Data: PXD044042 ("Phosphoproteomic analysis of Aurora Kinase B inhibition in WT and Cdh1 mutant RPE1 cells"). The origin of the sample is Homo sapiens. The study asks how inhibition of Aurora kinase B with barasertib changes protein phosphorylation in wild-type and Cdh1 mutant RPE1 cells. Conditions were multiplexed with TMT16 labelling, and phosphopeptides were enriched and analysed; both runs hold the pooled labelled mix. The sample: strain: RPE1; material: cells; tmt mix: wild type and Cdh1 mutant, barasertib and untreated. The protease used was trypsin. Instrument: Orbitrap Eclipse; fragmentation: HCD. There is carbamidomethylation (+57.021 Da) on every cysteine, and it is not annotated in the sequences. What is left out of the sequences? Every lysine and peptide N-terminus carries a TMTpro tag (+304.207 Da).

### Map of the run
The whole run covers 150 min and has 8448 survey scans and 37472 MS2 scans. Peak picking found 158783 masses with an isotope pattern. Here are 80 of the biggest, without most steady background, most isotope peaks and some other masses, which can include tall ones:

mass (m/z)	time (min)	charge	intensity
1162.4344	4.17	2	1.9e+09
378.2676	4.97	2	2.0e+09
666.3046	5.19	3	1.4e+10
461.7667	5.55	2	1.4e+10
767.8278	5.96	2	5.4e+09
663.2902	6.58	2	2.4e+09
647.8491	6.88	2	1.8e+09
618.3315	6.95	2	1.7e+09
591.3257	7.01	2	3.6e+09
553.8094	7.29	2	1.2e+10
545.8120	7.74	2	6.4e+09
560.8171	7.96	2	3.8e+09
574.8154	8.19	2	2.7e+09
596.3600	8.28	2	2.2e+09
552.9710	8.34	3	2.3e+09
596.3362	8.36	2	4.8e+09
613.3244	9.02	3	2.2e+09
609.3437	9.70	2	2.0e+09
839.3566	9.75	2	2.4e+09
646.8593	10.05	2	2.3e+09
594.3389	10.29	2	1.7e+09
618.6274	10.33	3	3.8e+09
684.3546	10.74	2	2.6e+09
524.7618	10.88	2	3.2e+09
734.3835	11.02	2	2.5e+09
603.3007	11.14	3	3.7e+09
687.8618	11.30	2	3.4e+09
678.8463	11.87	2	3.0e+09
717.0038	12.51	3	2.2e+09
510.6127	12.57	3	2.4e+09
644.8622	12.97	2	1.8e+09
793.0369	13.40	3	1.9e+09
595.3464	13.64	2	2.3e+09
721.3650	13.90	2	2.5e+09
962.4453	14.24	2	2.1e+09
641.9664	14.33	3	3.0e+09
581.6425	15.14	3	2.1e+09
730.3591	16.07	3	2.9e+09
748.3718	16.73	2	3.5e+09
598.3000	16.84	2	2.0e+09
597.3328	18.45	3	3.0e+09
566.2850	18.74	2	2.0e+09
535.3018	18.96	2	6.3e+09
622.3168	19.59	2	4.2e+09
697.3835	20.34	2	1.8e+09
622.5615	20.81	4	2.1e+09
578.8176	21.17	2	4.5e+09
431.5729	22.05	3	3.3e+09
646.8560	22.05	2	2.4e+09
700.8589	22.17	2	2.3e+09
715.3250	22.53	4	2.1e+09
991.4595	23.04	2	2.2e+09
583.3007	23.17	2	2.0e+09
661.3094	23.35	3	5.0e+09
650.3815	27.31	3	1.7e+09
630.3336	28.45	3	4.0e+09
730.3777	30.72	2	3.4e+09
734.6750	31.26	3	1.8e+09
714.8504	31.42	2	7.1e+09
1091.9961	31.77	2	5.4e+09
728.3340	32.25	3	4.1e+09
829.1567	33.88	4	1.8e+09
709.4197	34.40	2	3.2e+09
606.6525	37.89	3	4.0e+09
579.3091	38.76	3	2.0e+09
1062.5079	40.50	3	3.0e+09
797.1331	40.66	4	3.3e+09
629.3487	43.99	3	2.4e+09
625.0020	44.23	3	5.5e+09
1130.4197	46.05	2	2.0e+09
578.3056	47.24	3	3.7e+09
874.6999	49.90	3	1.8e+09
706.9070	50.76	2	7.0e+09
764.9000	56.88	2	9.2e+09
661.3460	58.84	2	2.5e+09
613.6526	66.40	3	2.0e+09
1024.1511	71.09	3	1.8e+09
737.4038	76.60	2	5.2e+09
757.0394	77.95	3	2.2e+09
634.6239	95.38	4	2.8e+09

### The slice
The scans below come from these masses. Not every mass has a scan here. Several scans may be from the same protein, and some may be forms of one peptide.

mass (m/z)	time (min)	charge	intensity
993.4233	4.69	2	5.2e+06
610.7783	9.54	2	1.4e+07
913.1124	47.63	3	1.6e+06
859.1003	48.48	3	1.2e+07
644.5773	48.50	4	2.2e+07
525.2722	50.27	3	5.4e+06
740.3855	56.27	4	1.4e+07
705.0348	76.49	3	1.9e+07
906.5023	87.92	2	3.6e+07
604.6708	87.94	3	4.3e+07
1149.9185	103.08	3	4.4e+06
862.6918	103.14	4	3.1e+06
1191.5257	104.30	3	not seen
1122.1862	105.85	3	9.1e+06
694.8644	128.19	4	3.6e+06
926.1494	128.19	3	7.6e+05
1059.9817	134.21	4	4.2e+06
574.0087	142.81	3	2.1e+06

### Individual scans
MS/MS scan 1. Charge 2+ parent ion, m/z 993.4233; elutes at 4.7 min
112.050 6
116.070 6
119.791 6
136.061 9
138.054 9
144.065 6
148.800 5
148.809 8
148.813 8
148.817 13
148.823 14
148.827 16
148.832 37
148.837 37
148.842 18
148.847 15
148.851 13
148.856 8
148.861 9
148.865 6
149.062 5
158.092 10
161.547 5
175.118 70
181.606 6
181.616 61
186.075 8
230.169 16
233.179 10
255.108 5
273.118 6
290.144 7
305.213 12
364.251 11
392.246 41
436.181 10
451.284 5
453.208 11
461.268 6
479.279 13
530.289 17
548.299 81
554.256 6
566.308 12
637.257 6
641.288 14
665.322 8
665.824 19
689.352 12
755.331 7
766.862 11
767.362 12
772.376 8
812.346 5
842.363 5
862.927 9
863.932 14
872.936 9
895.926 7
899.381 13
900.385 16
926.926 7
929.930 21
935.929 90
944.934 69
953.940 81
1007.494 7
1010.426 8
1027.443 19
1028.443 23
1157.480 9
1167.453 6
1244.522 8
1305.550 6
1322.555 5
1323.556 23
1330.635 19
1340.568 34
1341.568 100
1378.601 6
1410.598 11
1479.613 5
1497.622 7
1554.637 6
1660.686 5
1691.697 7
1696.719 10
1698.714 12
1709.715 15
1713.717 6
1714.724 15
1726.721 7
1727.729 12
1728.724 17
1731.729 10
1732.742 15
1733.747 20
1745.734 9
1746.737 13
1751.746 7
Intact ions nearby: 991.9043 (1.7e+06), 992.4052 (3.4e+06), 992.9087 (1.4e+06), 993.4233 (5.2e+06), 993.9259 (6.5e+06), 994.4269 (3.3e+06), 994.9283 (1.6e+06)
Peptide: SSS(ph)PSEQGSNSTYDR [high, 98%]
Marked peaks: y1-NH3+ = 158.092, y1+ = 175.118, y2-NH3+ = 273.118, y2+ = 290.144, cleaved tag = 305.213, a1+ = 364.251, b1+ = 392.246, y3-NH3+ = 436.181, a2+ = 451.284, y3+ = 453.208, b2-H2O+ = 461.268, b2+ = 479.279, b3-H3PO4+ = 548.299, y4+ = 554.256, y5+ = 641.288, y6+ = 755.331, b5-H2O+ = 812.346, y7+ = 842.363, y8+ = 899.381, y9+ = 1027.443, y9+ iso1 = 1028.443, y12-H2O+ = 1322.555, y12+ = 1340.568

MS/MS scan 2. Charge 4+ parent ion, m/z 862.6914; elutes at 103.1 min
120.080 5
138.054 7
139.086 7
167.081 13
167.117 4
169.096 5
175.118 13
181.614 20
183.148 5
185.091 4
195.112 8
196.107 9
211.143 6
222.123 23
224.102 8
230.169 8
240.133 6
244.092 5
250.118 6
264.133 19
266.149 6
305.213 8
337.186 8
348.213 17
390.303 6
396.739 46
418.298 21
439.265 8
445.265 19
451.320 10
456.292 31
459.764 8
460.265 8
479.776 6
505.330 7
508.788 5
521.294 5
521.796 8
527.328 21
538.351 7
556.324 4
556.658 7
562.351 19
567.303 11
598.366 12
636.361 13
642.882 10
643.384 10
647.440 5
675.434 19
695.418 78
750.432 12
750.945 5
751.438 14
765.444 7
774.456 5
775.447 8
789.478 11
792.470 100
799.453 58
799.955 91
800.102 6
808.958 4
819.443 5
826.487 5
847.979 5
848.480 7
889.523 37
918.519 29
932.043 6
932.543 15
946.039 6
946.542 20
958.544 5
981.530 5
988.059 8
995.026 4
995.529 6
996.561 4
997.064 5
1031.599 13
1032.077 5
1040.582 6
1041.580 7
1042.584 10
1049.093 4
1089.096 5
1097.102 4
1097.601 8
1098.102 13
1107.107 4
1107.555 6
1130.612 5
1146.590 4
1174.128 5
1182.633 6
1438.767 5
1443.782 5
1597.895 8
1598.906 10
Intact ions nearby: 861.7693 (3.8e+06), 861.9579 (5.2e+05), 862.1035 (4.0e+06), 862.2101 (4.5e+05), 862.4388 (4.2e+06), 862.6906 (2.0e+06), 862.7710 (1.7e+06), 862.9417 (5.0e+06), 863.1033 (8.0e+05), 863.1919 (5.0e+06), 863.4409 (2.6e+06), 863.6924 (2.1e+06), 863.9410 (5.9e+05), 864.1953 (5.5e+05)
Peptide: LSGINEIPRPFS(ph)PPVTSNTS(ph)PPPAAPLAR [high, 98%]
Marked peaks: imm F = 120.080, internal-PP-CO = 167.117, internal-PA = 169.096, y1+ = 175.118, internal-IP-CO = 183.148, internal-PP = 195.112, internal-IP = 211.143, internal-PAA = 240.133, internal-NE = 244.092, internal-PPA = 266.149, cleaved tag = 305.213, internal-PPAA = 337.186, y7++ = 348.213, a1+ = 390.303, y8++ = 396.739, b1+ = 418.298, y4-NH3+ = 439.265, y9++ = 445.265, y4+ = 456.292, y10-H3PO4++ = 479.776, b2+ = 505.330, y5+ = 527.328, b3+ = 562.351, y6+ = 598.366, b9++ = 642.882, b9++ iso1 = 643.384, a4+ = 647.440, b4+ = 675.434, y7+ = 695.418, y8-NH3+ = 775.447, b5+ = 789.478, y8+ = 792.470, b12-H3PO4++ = 799.453, b12-H3PO4++ iso1 = 799.955, b13-H3PO4++ = 847.979, b13-H3PO4++ iso1 = 848.480, y9+ = 889.523, b6+ = 918.519, b15-H3PO4++ = 946.039, y10-H3PO4+ = 958.544, b15++ = 995.026, b15++ iso1 = 995.529, b16-H3PO4++ = 996.561, b16-H3PO4++ iso1 = 997.064, b7+ = 1031.599, b18-H3PO4++ = 1097.102, b18-H3PO4++ iso1 = 1097.601, b18-H3PO4++ iso2 = 1098.102, b12-H3PO4+ = 1597.895, b12-H3PO4+ iso1 = 1598.906

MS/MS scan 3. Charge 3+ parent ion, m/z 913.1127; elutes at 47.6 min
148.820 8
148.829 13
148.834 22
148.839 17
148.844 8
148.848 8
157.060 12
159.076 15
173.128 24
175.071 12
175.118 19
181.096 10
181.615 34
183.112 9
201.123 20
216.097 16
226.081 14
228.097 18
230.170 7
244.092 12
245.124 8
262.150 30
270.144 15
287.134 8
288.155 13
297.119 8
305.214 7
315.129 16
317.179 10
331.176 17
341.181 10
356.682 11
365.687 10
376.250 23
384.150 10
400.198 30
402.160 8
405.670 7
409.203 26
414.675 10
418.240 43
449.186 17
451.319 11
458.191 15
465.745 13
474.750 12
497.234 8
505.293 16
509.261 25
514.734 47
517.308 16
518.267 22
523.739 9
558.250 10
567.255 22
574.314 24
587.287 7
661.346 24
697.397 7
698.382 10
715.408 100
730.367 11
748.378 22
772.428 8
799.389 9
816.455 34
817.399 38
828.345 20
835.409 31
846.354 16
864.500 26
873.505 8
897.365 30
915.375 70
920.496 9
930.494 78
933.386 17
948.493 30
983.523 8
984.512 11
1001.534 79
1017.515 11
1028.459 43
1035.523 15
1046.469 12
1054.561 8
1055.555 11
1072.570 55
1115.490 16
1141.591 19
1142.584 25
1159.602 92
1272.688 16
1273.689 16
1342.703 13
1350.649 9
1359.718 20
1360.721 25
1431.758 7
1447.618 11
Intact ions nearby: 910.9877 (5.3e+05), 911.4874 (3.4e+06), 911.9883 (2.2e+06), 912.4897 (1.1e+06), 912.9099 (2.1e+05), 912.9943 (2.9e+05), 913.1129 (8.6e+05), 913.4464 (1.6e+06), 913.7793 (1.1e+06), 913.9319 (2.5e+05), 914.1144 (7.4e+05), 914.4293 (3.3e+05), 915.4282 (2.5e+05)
Peptide: AES(ph)SSSISSSASLSAANTPTVGVSR [fairly high, 95%]
Marked peaks: internal-SS-H2O = 157.060, internal-SA = 159.076, internal-SI-CO = 173.128, internal-SS = 175.071, y1+ = 175.118, internal-SI-H2O = 183.112, internal-SI = 201.123, internal-NT = 216.097, y2-NH3+ = 245.124, y2+ = 262.150, internal-SSI-H2O = 270.144, internal-ANT = 287.134, internal-SSI = 288.155, cleaved tag = 305.214, b1+ = 376.250, y4+ = 418.240, b2+ = 505.293, y5+ = 517.308, b3-H3PO4+ = 574.314, b4-H3PO4+ = 661.346, y7-H2O+ = 697.397, y7-NH3+ = 698.382, y7+ = 715.408, b5-H3PO4+ = 748.378, y8+ = 816.455, b5-H2O+ = 828.345, b6-H3PO4+ = 835.409, b5+ = 846.354, b6-H2O+ = 915.375, y9+ = 930.494, b6+ = 933.386, b7-H3PO4+ = 948.493, y10-H2O+ = 983.523, y10-NH3+ = 984.512, y10+ = 1001.534, b7-H2O+ = 1028.459, b8-H3PO4+ = 1035.523, b7+ = 1046.469, y11-H2O+ = 1054.561, y11+ = 1072.570, b8-H2O+ = 1115.490, y12-H2O+ = 1141.591, y12-NH3+ = 1142.584, y12+ = 1159.602, y13+ = 1272.688, y13+ iso1 = 1273.689, y14-NH3+ = 1342.703, y14+ = 1359.718, y14+ iso1 = 1360.721, b12-H2O+ = 1447.618

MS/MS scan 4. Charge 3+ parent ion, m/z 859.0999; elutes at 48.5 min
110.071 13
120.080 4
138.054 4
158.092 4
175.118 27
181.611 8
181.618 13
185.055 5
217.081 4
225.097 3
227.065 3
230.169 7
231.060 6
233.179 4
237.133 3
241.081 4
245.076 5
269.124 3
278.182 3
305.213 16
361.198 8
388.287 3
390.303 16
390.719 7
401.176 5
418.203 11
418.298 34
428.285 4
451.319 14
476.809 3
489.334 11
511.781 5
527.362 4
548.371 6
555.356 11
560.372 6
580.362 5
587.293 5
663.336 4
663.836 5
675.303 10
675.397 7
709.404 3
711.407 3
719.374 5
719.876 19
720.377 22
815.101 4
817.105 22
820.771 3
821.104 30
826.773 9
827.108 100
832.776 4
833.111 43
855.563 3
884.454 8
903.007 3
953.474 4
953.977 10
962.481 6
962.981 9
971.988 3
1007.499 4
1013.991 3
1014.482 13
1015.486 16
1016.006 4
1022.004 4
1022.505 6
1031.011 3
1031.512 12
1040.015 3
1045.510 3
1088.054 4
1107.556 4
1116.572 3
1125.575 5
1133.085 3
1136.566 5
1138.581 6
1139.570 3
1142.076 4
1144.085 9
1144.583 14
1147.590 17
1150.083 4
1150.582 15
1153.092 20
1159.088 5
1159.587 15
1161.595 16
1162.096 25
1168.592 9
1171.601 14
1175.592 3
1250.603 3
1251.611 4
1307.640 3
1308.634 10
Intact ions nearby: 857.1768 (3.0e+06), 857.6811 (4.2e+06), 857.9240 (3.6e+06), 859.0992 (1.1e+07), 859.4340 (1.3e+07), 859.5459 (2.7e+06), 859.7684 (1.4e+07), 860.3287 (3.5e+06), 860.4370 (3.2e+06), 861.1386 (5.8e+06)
Peptide: LHS(ph)SSLELGPRPLEQENER [very low, 35%]; or LHSSS(ph)LELGPRPLEQENER [very low, 30%]; or LHSS(ph)SLELGPRPLEQENER [very low, 30%]
Marked peaks for the leading candidate: imm H = 110.071, y1-NH3+ = 158.092, y1+ = 175.118, b2++ = 278.182, cleaved tag = 305.213, a1+ = 390.303, y3-NH3+ = 401.176, y3+ = 418.203, b1+ = 418.298, a2+ = 527.362, b2+ = 555.356, y5+ = 675.303, b4-H3PO4+ = 711.407, y12++ = 719.374, y8+ = 1014.482, y8+ iso1 = 1015.486, b17++ = 1136.566, y10-NH3+ = 1250.603, y10-NH3+ iso1 = 1251.611, y11-NH3+ = 1307.640

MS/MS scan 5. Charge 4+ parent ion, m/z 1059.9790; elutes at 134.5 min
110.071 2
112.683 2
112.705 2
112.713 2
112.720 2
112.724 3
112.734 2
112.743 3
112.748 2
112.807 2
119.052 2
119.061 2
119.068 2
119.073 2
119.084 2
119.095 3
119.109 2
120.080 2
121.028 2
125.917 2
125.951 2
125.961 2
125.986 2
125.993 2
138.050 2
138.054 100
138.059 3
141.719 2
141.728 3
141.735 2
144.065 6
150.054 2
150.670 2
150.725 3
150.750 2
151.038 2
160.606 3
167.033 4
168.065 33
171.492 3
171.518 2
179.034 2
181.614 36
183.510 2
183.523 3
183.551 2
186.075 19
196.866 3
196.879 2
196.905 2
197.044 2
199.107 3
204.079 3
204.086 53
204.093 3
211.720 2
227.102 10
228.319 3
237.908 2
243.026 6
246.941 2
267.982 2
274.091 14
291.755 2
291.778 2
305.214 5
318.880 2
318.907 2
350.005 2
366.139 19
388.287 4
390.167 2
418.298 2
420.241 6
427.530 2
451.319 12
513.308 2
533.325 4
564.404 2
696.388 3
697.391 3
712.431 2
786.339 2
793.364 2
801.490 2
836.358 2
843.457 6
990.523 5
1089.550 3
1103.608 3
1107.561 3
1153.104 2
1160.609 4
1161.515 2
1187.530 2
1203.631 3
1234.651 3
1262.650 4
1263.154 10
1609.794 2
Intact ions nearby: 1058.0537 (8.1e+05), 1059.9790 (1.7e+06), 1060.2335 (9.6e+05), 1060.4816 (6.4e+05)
Peptide: none found

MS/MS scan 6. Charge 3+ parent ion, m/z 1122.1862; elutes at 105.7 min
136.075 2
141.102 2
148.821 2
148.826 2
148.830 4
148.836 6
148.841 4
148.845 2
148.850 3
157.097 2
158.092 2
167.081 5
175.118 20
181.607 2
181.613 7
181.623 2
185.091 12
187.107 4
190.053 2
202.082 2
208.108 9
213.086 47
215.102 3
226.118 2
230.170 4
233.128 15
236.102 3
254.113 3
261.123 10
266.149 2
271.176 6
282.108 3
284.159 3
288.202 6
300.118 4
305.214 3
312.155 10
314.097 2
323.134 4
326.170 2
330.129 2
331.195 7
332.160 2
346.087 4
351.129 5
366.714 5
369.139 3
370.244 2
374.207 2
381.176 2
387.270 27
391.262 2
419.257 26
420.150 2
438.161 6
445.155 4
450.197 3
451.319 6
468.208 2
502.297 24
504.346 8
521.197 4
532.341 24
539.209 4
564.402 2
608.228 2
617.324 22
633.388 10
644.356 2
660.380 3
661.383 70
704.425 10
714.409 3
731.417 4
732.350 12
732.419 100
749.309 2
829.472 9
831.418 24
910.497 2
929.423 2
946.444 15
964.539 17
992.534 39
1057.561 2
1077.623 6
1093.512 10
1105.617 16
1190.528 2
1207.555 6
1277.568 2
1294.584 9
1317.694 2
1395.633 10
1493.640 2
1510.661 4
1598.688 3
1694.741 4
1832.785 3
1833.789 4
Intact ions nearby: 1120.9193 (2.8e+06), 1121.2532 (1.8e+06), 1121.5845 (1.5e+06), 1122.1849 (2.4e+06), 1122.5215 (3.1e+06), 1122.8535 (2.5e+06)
Peptide: NLEAPYIPDVSS(ph)PSDTSNFDVDDDVLR [medium, 75%]; or NLEAPYIPDVS(ph)SPSDTSNFDVDDDVLR [very low, 25%]
Marked peaks for the leading candidate: imm Y = 136.075, internal-PS-CO = 157.097, y1-NH3+ = 158.092, internal-PS-H2O = 167.081, y1+ = 175.118, internal-PS = 185.091, internal-VS = 187.107, internal-SN = 202.082, internal-PD = 213.086, internal-DV = 215.102, internal-PY-CO = 233.128, internal-PY = 261.123, y2-NH3+ = 271.176, internal-PSD-H2O = 282.108, y2+ = 288.202, internal-PSD = 300.118, cleaved tag = 305.214, internal-PDV = 312.155, internal-IPD = 326.170, internal-DVD = 330.129, internal-APY = 332.160, internal-DDD = 346.087, y3-NH3+ = 370.244, internal-PYI = 374.207, y3+ = 387.270, a1+ = 391.262, b1+ = 419.257, internal-DVDD = 445.155, internal-TSNF = 450.197, y4+ = 502.297, a2+ = 504.346, b2+ = 532.341, y5+ = 617.324, a3+ = 633.388, b3-NH3+ = 644.356, b3+ = 661.383, a4+ = 704.425, b4-H2O+ = 714.409, y6+ = 732.350, b4+ = 732.419, b5+ = 829.472, y7+ = 831.418, y8-NH3+ = 929.423, y8+ = 946.444, a6+ = 964.539, b6+ = 992.534, a7+ = 1077.623, y9+ = 1093.512, b7+ = 1105.617, y10-NH3+ = 1190.528, y10+ = 1207.555, y11-NH3+ = 1277.568, y11+ = 1294.584, b9+ = 1317.694, y12+ = 1395.633, y13-NH3+ = 1493.640, y13+ = 1510.661, y15+ = 1694.741

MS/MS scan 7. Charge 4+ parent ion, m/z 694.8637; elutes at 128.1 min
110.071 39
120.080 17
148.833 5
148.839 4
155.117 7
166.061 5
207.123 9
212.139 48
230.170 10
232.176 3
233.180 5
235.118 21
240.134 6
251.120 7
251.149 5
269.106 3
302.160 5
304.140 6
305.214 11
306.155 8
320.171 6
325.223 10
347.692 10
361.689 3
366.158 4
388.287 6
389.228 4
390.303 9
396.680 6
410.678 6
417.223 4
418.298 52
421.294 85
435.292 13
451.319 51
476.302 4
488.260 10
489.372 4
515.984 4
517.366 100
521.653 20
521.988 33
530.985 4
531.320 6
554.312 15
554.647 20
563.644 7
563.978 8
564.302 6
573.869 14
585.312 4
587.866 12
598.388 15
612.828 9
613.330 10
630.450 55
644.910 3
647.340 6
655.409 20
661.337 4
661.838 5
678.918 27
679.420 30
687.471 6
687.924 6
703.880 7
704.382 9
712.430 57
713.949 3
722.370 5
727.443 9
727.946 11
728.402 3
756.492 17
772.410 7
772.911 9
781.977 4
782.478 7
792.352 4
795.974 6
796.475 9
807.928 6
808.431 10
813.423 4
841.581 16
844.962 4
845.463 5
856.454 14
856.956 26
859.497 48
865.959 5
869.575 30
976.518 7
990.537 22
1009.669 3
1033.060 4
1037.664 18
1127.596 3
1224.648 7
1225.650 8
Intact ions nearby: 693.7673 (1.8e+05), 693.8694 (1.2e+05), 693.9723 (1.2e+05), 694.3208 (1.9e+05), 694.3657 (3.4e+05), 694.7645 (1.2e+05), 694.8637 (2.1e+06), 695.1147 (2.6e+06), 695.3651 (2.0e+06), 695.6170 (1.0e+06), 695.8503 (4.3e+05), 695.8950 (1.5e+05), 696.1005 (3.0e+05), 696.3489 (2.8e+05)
Peptide: LVIGS(ph)LPAHLS(ph)PHMFGGFK [high, 99%]
Marked peaks: imm H = 110.071, imm F = 120.080, internal-PH-CO = 207.123, internal-PH = 235.118, internal-HL = 251.149, internal-HM = 269.106, cleaved tag = 305.214, internal-PAH = 306.155, internal-PHM = 366.158, a1+ = 390.303, b1+ = 418.298, y1+ = 451.319, a2+ = 489.372, b2+ = 517.366, y7++ = 564.302, b9-H3PO4++ = 587.866, y2+ = 598.388, y8++ = 612.828, y8++ iso1 = 613.330, b3+ = 630.450, y9-H3PO4++ = 647.340, y3+ = 655.409, b4+ = 687.471, y10-H3PO4++ = 703.880, y10-H3PO4++ iso1 = 704.382, y4+ = 712.430, b5-H3PO4+ = 756.492, y11-H3PO4++ = 772.410, y11-H3PO4++ iso1 = 772.911, y12-H3PO4++ = 807.928, y12-H3PO4++ iso1 = 808.431, b13-H3PO4++ = 844.962, b13-H3PO4++ iso1 = 845.463, y13-H3PO4++ = 856.454, y13-H3PO4++ iso1 = 856.956, y5+ = 859.497, b6-H3PO4+ = 869.575, y6+ = 990.537, b8-H3PO4+ = 1037.664, y7+ = 1127.596, y8+ = 1224.648, y8+ iso1 = 1225.650

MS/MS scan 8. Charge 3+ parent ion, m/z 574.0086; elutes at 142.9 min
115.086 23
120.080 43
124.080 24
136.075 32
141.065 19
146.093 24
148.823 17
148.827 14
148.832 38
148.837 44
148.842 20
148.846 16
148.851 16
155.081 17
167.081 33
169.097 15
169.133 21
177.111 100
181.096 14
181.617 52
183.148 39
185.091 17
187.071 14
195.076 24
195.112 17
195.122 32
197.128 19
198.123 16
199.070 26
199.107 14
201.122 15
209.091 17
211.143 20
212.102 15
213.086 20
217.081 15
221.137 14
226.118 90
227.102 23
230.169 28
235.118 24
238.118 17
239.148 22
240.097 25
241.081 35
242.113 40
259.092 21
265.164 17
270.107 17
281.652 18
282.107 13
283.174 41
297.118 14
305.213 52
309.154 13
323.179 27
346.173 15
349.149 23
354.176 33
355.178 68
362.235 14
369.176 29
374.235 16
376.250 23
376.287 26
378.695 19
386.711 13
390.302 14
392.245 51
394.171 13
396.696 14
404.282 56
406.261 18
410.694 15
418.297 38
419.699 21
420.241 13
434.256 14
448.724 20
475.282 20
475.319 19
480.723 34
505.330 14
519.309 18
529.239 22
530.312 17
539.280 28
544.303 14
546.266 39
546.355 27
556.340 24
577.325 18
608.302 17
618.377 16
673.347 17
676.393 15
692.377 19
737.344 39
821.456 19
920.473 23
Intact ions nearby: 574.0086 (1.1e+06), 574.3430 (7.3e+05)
Peptide: unknown

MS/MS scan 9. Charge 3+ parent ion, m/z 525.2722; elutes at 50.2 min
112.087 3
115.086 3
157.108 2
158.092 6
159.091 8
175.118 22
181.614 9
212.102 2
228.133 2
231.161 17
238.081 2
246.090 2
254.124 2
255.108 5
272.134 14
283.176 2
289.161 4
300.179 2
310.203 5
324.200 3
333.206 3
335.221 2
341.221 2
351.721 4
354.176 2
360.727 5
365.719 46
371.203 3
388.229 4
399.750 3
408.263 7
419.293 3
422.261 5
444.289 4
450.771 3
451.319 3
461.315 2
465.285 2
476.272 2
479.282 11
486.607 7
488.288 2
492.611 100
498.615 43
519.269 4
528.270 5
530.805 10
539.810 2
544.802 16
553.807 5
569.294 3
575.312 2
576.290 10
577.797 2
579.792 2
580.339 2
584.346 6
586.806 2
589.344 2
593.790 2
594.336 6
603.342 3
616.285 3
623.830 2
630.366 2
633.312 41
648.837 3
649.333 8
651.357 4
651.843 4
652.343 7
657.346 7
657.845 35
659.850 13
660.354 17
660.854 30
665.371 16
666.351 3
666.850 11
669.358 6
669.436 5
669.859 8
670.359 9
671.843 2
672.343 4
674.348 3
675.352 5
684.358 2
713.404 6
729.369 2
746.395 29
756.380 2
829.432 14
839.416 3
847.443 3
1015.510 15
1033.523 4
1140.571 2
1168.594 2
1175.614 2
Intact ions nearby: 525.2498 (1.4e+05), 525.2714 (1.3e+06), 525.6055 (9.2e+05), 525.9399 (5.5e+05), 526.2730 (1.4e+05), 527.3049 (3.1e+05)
Peptide: RWT(ph)LGGMVNR [high, 99%]
Marked peaks: imm R-NH3 = 112.087, y1-H2O+ = 157.108, y1-NH3+ = 158.092, imm W = 159.091, y1+ = 175.118, internal-LGG = 228.133, b1++ = 231.161, internal-GGM = 246.090, y2-NH3+ = 272.134, y2+ = 289.161, b2++ = 324.200, b3-H3PO4++ = 365.719, y3-NH3+ = 371.203, y3+ = 388.229, b4-H3PO4++ = 422.261, b5-H3PO4++ = 450.771, b1+ = 461.315, b6-H3PO4++ = 479.282, prec-H3PO4+++ = 492.611, y4+ = 519.269, b6++ = 528.270, b7-H3PO4++ = 544.802, y5+ = 576.290, b7++ = 593.790, b8-H3PO4++ = 594.336, y6-NH3+ = 616.285, b2-NH3+ = 630.366, y6+ = 633.312, b9-H3PO4++ = 651.357, y7-NH3+ = 729.369, y7+ = 746.395, y8-H3PO4+ = 829.432, y9-H3PO4+ = 1015.510

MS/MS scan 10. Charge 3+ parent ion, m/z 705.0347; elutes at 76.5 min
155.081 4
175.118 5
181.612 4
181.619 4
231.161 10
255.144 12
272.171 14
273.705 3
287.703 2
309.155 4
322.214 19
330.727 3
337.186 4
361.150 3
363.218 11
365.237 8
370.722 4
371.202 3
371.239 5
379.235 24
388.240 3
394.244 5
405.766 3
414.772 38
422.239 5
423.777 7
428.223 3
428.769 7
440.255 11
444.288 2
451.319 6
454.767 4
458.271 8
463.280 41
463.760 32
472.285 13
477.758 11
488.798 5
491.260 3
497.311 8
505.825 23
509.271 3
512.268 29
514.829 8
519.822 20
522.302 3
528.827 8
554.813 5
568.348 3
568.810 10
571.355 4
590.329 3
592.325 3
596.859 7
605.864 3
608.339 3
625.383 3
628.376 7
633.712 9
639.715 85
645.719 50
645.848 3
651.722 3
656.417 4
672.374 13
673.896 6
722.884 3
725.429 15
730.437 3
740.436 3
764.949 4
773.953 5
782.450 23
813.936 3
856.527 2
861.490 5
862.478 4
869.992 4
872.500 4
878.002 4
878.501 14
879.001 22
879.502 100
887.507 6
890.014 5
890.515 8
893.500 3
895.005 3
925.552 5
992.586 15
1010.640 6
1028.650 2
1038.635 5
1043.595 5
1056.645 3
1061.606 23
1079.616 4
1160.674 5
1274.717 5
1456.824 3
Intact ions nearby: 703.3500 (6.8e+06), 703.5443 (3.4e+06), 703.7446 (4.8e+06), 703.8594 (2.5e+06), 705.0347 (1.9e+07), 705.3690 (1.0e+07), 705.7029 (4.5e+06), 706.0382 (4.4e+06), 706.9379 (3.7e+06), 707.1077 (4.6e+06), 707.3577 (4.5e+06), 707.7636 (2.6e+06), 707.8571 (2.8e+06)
Peptide: not identified

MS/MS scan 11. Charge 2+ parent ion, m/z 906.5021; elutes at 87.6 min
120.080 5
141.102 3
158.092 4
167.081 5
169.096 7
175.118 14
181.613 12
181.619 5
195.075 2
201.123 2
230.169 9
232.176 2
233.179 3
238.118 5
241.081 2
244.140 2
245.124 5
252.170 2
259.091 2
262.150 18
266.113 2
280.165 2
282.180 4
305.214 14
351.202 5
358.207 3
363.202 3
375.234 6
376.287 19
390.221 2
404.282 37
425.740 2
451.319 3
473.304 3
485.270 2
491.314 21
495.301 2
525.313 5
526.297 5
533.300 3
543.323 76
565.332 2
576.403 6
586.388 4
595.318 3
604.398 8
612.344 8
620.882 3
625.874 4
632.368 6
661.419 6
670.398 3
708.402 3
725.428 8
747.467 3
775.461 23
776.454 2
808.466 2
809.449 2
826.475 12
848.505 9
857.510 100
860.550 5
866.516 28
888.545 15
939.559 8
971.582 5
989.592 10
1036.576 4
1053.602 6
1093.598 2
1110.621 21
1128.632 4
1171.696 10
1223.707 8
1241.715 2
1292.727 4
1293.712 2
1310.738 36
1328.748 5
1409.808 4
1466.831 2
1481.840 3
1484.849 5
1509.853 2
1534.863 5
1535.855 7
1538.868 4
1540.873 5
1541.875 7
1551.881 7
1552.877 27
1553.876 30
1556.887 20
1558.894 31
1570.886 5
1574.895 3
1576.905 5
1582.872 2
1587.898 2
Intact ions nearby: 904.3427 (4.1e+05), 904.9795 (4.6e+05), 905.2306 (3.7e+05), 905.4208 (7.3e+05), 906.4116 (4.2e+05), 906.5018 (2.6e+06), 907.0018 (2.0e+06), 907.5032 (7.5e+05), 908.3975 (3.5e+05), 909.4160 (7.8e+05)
Peptide: VSIGNITLS(ph)PAISR [high, 99%]
Marked peaks: internal-PA-CO = 141.102, y1-NH3+ = 158.092, internal-PA = 169.096, y1+ = 175.118, internal-SI = 201.123, y2-H2O+ = 244.140, y2-NH3+ = 245.124, y2+ = 262.150, internal-PAI = 282.180, cleaved tag = 305.214, y3-NH3+ = 358.207, y3+ = 375.234, a1+ = 376.287, b1+ = 404.282, b2-H2O+ = 473.304, b2+ = 491.314, y5-H2O+ = 525.313, y5-NH3+ = 526.297, y5+ = 543.323, a3+ = 576.403, b3-H2O+ = 586.388, b3+ = 604.398, y6-H3PO4+ = 612.344, b4+ = 661.419, y7-H3PO4+ = 725.428, a5+ = 747.467, b5+ = 775.461, y8-H3PO4+ = 826.475, prec-H3PO4++ = 857.510, a6+ = 860.550, b6+ = 888.545, y9-H3PO4+ = 939.559, b7-H2O+ = 971.582, b7+ = 989.592, y10-H3PO4+ = 1053.602, y11-H3PO4+ = 1110.621, b9-H3PO4+ = 1171.696, y12-H3PO4+ = 1223.707, y13-H3PO4+ = 1310.738

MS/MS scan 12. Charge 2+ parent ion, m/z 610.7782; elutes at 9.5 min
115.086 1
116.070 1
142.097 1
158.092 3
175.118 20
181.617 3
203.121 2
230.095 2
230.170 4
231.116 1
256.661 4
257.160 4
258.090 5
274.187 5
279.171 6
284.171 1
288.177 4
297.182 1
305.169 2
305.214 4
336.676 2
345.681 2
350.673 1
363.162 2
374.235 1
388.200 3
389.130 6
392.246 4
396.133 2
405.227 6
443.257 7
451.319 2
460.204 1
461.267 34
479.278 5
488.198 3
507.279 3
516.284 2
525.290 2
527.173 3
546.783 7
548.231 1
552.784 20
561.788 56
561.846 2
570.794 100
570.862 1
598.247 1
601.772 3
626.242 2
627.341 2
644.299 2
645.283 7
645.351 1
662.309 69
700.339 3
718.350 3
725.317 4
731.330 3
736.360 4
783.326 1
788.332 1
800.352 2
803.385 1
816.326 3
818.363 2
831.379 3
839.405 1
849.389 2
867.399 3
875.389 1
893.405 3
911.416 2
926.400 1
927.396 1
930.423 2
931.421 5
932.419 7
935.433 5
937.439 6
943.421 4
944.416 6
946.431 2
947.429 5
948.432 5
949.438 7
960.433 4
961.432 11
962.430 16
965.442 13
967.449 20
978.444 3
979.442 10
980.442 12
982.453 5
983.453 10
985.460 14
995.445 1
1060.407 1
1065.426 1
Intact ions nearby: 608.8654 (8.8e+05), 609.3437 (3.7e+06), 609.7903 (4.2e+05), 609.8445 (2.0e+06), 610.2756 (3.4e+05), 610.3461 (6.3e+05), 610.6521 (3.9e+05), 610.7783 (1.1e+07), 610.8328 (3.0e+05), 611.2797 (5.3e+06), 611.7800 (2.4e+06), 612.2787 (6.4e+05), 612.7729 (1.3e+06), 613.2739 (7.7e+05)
Peptide: SS(ph)PCMVR [high, 99%]
Marked peaks: y1-NH3+ = 158.092, y1+ = 175.118, y2-NH3+ = 257.160, y2+ = 274.187, cleaved tag = 305.214, y3-NH3+ = 388.200, internal-PCM = 389.130, b1+ = 392.246, y3+ = 405.227, b2-H3PO4+ = 461.267, internal-PCMV = 488.198, y4-NH3+ = 548.231, prec-H3PO4++ = 561.788, prec-H2O++ = 601.772, y5-NH3+ = 645.283, y5+ = 662.309, b4-H3PO4+ = 718.350, y6-H3PO4+ = 731.330, a4+ = 788.332, b4+ = 816.326, b5-H3PO4+ = 849.389

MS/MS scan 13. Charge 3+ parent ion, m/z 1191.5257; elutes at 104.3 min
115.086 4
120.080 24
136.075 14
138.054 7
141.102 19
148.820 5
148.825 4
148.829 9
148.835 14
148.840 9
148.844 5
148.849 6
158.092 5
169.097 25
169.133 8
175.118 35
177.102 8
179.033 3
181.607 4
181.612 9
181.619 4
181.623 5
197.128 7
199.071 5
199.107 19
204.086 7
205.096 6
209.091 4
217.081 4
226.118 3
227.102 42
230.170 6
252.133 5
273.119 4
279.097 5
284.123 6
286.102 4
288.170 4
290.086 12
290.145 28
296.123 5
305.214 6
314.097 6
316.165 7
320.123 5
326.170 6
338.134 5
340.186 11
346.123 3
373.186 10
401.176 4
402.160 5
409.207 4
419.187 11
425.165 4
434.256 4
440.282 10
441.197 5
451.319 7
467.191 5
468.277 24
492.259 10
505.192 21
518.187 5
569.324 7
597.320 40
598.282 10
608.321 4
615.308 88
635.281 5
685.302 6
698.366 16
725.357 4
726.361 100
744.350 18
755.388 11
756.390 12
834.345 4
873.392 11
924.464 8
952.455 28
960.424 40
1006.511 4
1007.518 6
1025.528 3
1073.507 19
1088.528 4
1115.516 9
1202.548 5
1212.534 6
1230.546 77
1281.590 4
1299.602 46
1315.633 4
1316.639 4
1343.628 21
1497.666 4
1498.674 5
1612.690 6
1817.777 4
Peptide: YEEPEYDIPAFGFDS(ph)EPELSEEPVEDR [high, 99%]
Marked peaks: imm F = 120.080, imm Y = 136.075, internal-PA-CO = 141.102, y1-NH3+ = 158.092, internal-PA = 169.097, internal-PV-CO = 169.133, y1+ = 175.118, internal-FG-CO = 177.102, internal-PV = 197.128, internal-SE-H2O = 199.071, internal-EP-CO = 199.107, internal-FG = 205.096, internal-EP-H2O = 209.091, internal-SE = 217.081, internal-EP = 227.102, y2-NH3+ = 273.119, internal-YD = 279.097, y2+ = 290.145, cleaved tag = 305.214, internal-PAF = 316.165, internal-GFD = 320.123, internal-DIP = 326.170, internal-PEL = 340.186, internal-SEE = 346.123, internal-PAFG = 373.186, y3-H2O+ = 401.176, y3-NH3+ = 402.160, y3+ = 419.187, a1+ = 440.282, internal-PVED = 441.197, internal-FGFD = 467.191, b1+ = 468.277, internal-PEYD = 505.192, a2+ = 569.324, b2+ = 597.320, y5-NH3+ = 598.282, y5+ = 615.308, internal-PAFGFD = 635.281, internal-PELSEE = 685.302, a3+ = 698.366, b3+ = 726.361, y6+ = 744.350, y7+ = 873.392, a5+ = 924.464, b5+ = 952.455, y8+ = 960.424, y9+ = 1073.507, b6+ = 1115.516, y10+ = 1202.548, b7-H2O+ = 1212.534, b7+ = 1230.546, y11-H2O+ = 1281.590, y11+ = 1299.602, a8+ = 1315.633, a8+ iso1 = 1316.639, b8+ = 1343.628, y13-H3PO4+ = 1497.666, y13-H3PO4+ iso1 = 1498.674, y14-H3PO4+ = 1612.690

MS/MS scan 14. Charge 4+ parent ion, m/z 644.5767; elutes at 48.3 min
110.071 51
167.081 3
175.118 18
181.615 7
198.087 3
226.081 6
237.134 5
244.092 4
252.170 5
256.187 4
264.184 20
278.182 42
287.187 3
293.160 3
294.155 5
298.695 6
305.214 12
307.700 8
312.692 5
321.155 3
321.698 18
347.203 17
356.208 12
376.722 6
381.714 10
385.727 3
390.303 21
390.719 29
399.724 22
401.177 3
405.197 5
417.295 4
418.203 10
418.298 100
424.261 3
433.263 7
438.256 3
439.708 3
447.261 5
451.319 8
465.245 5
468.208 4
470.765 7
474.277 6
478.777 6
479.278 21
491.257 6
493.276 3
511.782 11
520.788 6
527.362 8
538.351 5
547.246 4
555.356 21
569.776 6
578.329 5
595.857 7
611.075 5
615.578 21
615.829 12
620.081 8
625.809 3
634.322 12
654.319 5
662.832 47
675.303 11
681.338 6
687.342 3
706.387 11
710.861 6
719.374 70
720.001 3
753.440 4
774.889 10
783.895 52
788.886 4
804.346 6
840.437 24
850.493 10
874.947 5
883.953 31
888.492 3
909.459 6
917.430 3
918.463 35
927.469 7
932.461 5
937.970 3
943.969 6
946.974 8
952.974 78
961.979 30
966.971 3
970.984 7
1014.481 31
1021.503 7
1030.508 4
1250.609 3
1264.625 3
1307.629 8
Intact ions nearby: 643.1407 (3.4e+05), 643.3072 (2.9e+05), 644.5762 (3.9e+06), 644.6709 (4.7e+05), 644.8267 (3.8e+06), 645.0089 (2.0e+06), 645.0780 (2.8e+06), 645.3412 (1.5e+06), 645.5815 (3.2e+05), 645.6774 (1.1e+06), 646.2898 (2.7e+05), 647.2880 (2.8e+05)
Peptide: LHSS(ph)SLELGPRPLEQENER [fairly high, 85%]; or LHS(ph)SSLELGPRPLEQENER [very low, 10%]
Marked peaks for the leading candidate: imm H = 110.071, y1+ = 175.118, internal-EN-H2O = 226.081, internal-EN = 244.092, b2++ = 278.182, cleaved tag = 305.214, b3-H2O++ = 312.692, b3++ = 321.698, b4-H3PO4++ = 356.208, a1+ = 390.303, b5-H3PO4++ = 399.724, y3-NH3+ = 401.177, b4++ = 405.197, y3+ = 418.203, b1+ = 418.298, b5-H2O++ = 439.708, b7-H3PO4++ = 520.788, a2+ = 527.362, y4+ = 547.246, b2+ = 555.356, b7++ = 569.776, prec-H3PO4++++ = 620.081, y10-NH3++ = 625.809, y10++ = 634.322, y11-NH3++ = 654.319, y11++ = 662.832, y5+ = 675.303, y12-NH3++ = 710.861, y12++ = 719.374, y18+++ = 720.001, y13-H2O++ = 774.889, y13++ = 783.895, y6+ = 804.346, y14++ = 840.437, y15-H2O++ = 874.947, y15++ = 883.953, y7+ = 917.430, y16-H3PO4++ = 918.463, y17-H3PO4++ = 961.979, y8+ = 1014.481, y18-H3PO4++ = 1030.508, y10-NH3+ = 1250.609, y11-NH3+ = 1307.629

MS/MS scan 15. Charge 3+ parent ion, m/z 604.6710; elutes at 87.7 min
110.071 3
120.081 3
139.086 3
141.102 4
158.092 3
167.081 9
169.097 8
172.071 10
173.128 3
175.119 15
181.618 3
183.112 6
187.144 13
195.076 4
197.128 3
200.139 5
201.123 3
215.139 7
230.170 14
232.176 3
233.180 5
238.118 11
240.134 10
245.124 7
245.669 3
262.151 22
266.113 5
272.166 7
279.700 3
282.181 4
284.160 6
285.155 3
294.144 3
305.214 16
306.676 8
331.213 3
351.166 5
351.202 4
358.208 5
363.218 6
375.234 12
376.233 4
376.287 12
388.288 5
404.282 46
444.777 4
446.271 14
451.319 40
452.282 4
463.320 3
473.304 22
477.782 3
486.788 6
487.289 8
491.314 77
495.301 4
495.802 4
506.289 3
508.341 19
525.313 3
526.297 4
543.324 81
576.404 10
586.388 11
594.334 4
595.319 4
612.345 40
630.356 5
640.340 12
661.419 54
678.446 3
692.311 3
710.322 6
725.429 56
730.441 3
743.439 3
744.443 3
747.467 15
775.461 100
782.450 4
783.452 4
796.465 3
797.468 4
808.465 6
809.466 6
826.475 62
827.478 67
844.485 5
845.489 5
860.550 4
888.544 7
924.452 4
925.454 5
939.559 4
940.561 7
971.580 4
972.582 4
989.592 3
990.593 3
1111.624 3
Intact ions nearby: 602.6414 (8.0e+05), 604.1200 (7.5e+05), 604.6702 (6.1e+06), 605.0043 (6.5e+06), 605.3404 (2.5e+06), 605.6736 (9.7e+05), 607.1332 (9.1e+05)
Same neutral mass as scan 11, at another charge and at about the same time. Shared peaks include that scan's b4+, b5+, b6+, b7+, y1+, y2+, y3+ and y5+.
Peptide: VSIGNITLS(ph)PAISR [high, 99%]
Marked peaks: internal-PA-CO = 141.102, y1-NH3+ = 158.092, internal-PA = 169.097, internal-GN = 172.071, internal-SI-CO = 173.128, y1+ = 175.119, internal-SI-H2O = 183.112, internal-IT-CO = 187.144, internal-IT-H2O = 197.128, internal-SI = 201.123, internal-IT = 215.139, y2-NH3+ = 245.124, y2+ = 262.151, y5++ = 272.166, internal-PAI = 282.181, internal-IGN = 285.155, cleaved tag = 305.214, y6-H3PO4++ = 306.676, y3-NH3+ = 358.208, y7-H3PO4++ = 363.218, y3+ = 375.234, a1+ = 376.287, b1+ = 404.282, y4+ = 446.271, a2+ = 463.320, b2-H2O+ = 473.304, b2+ = 491.314, y5-H2O+ = 525.313, y5-NH3+ = 526.297, y5+ = 543.324, a3+ = 576.404, b3-H2O+ = 586.388, y6-H3PO4+ = 612.345, b4+ = 661.419, y6-H2O+ = 692.311, y6+ = 710.322, y7-H3PO4+ = 725.429, a5+ = 747.467, b5+ = 775.461, y8-H3PO4+ = 826.475, a6+ = 860.550, b6+ = 888.544, y8+ = 924.452, y8+ iso1 = 925.454, y9-H3PO4+ = 939.559, b7-H2O+ = 971.580, b7-H2O+ iso1 = 972.582, b7+ = 989.592, b7+ iso1 = 990.593

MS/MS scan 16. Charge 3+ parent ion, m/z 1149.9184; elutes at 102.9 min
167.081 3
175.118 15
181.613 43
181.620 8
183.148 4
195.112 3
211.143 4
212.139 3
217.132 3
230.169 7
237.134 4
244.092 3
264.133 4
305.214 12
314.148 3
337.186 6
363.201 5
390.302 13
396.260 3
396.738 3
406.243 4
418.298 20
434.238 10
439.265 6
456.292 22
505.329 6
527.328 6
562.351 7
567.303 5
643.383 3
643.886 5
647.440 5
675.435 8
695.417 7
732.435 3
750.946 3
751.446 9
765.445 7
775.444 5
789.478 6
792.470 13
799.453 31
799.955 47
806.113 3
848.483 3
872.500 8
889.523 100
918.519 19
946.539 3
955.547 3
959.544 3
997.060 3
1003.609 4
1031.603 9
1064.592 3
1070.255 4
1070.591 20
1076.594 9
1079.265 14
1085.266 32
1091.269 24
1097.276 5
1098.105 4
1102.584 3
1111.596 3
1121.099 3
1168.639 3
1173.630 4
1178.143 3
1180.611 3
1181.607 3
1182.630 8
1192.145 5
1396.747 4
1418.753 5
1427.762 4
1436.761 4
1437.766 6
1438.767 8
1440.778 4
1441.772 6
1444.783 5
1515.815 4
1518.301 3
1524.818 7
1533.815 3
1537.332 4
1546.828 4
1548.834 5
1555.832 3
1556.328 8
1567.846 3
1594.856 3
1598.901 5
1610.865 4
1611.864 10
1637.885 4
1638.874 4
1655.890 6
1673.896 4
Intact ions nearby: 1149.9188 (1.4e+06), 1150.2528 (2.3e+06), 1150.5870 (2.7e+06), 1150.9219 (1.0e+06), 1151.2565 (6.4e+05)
Same neutral mass as scan 2, in a different charge state and at about the same time. The peaks in common include that scan's b7+, y1+, y4+, y5+, y7+, y8+, y8++ and y9+.
Peptide: LSGINEIPRPFS(ph)PPVTSNTS(ph)PPPAAPLAR [medium, 80%]; or LSGINEIPRPFS(ph)PPVTSNT(ph)SPPPAAPLAR [very low, 5%]
Marked peaks for the leading candidate: y1+ = 175.118, cleaved tag = 305.214, internal-PPAA = 337.186, internal-PPPA = 363.201, a1+ = 390.302, y8++ = 396.738, b1+ = 418.298, internal-PPPAA = 434.238, y4-NH3+ = 439.265, y4+ = 456.292, b2+ = 505.329, y5+ = 527.328, b3+ = 562.351, a4+ = 647.440, b4+ = 675.435, y7+ = 695.417, y8-NH3+ = 775.444, b5+ = 789.478, y8+ = 792.470, b12-H3PO4++ = 799.453, b12-H3PO4++ iso1 = 799.955, y9-NH3+ = 872.500, y9+ = 889.523, b6+ = 918.519, a7+ = 1003.609, b7+ = 1031.603, y12-H3PO4+ = 1173.630

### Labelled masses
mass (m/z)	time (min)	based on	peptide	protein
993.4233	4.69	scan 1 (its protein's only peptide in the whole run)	SSS(ph)PSEQGSNSTYDR	DDR2 (rests on one peptide)
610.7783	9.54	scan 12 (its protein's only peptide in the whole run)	SS(ph)PCMVR	CBLB (rests on one peptide)
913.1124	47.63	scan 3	AES(ph)SSSISSSASLSAANTPTVGVSR	FCHO2
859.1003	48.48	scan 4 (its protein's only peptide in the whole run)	LHS(ph)SSLELGPRPLEQENER (site uncertain)	CDR2L (rests on one peptide)
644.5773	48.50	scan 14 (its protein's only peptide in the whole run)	LHSS(ph)SLELGPRPLEQENER (site uncertain)	CDR2L (rests on one peptide)
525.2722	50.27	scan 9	RWT(ph)LGGMVNR	SH3PXD2A
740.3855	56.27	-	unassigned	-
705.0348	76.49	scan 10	unassigned	-
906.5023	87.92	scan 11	VSIGNITLS(ph)PAISR	FCHO2
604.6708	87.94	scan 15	VSIGNITLS(ph)PAISR	FCHO2
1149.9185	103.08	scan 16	LSGINEIPRPFS(ph)PPVTSNTS(ph)PPPAAPLAR (site uncertain)	FCHO2
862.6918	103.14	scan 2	LSGINEIPRPFS(ph)PPVTSNTS(ph)PPPAAPLAR	FCHO2
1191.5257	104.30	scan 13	YEEPEYDIPAFGFDS(ph)EPELSEEPVEDR	SH3PXD2A
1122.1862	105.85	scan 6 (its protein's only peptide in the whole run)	NLEAPYIPDVSS(ph)PSDTSNFDVDDDVLR (site uncertain)	CDC42BPB (rests on one peptide)
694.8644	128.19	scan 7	LVIGS(ph)LPAHLS(ph)PHMFGGFK	ZNRF2
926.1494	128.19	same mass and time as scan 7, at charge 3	LVIGS(ph)LPAHLS(ph)PHMFGGFK	ZNRF2
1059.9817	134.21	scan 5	unassigned	-
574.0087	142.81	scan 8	unassigned	-

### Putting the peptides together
- Scans 2, 3, 11, 15 and 16: 3 peptides of F-BAR domain only protein 2 (FCHO2, Q0JRZ9). These scans cover residues 379-392 and 477-530 of its 810 residues.
- Scans 9 and 13: 2 peptides of SH3 and PX domain-containing protein 2A (SH3PXD2A, Q5TCZ1). These scans cover residues 254-263 and 553-579 of its 1133 residues.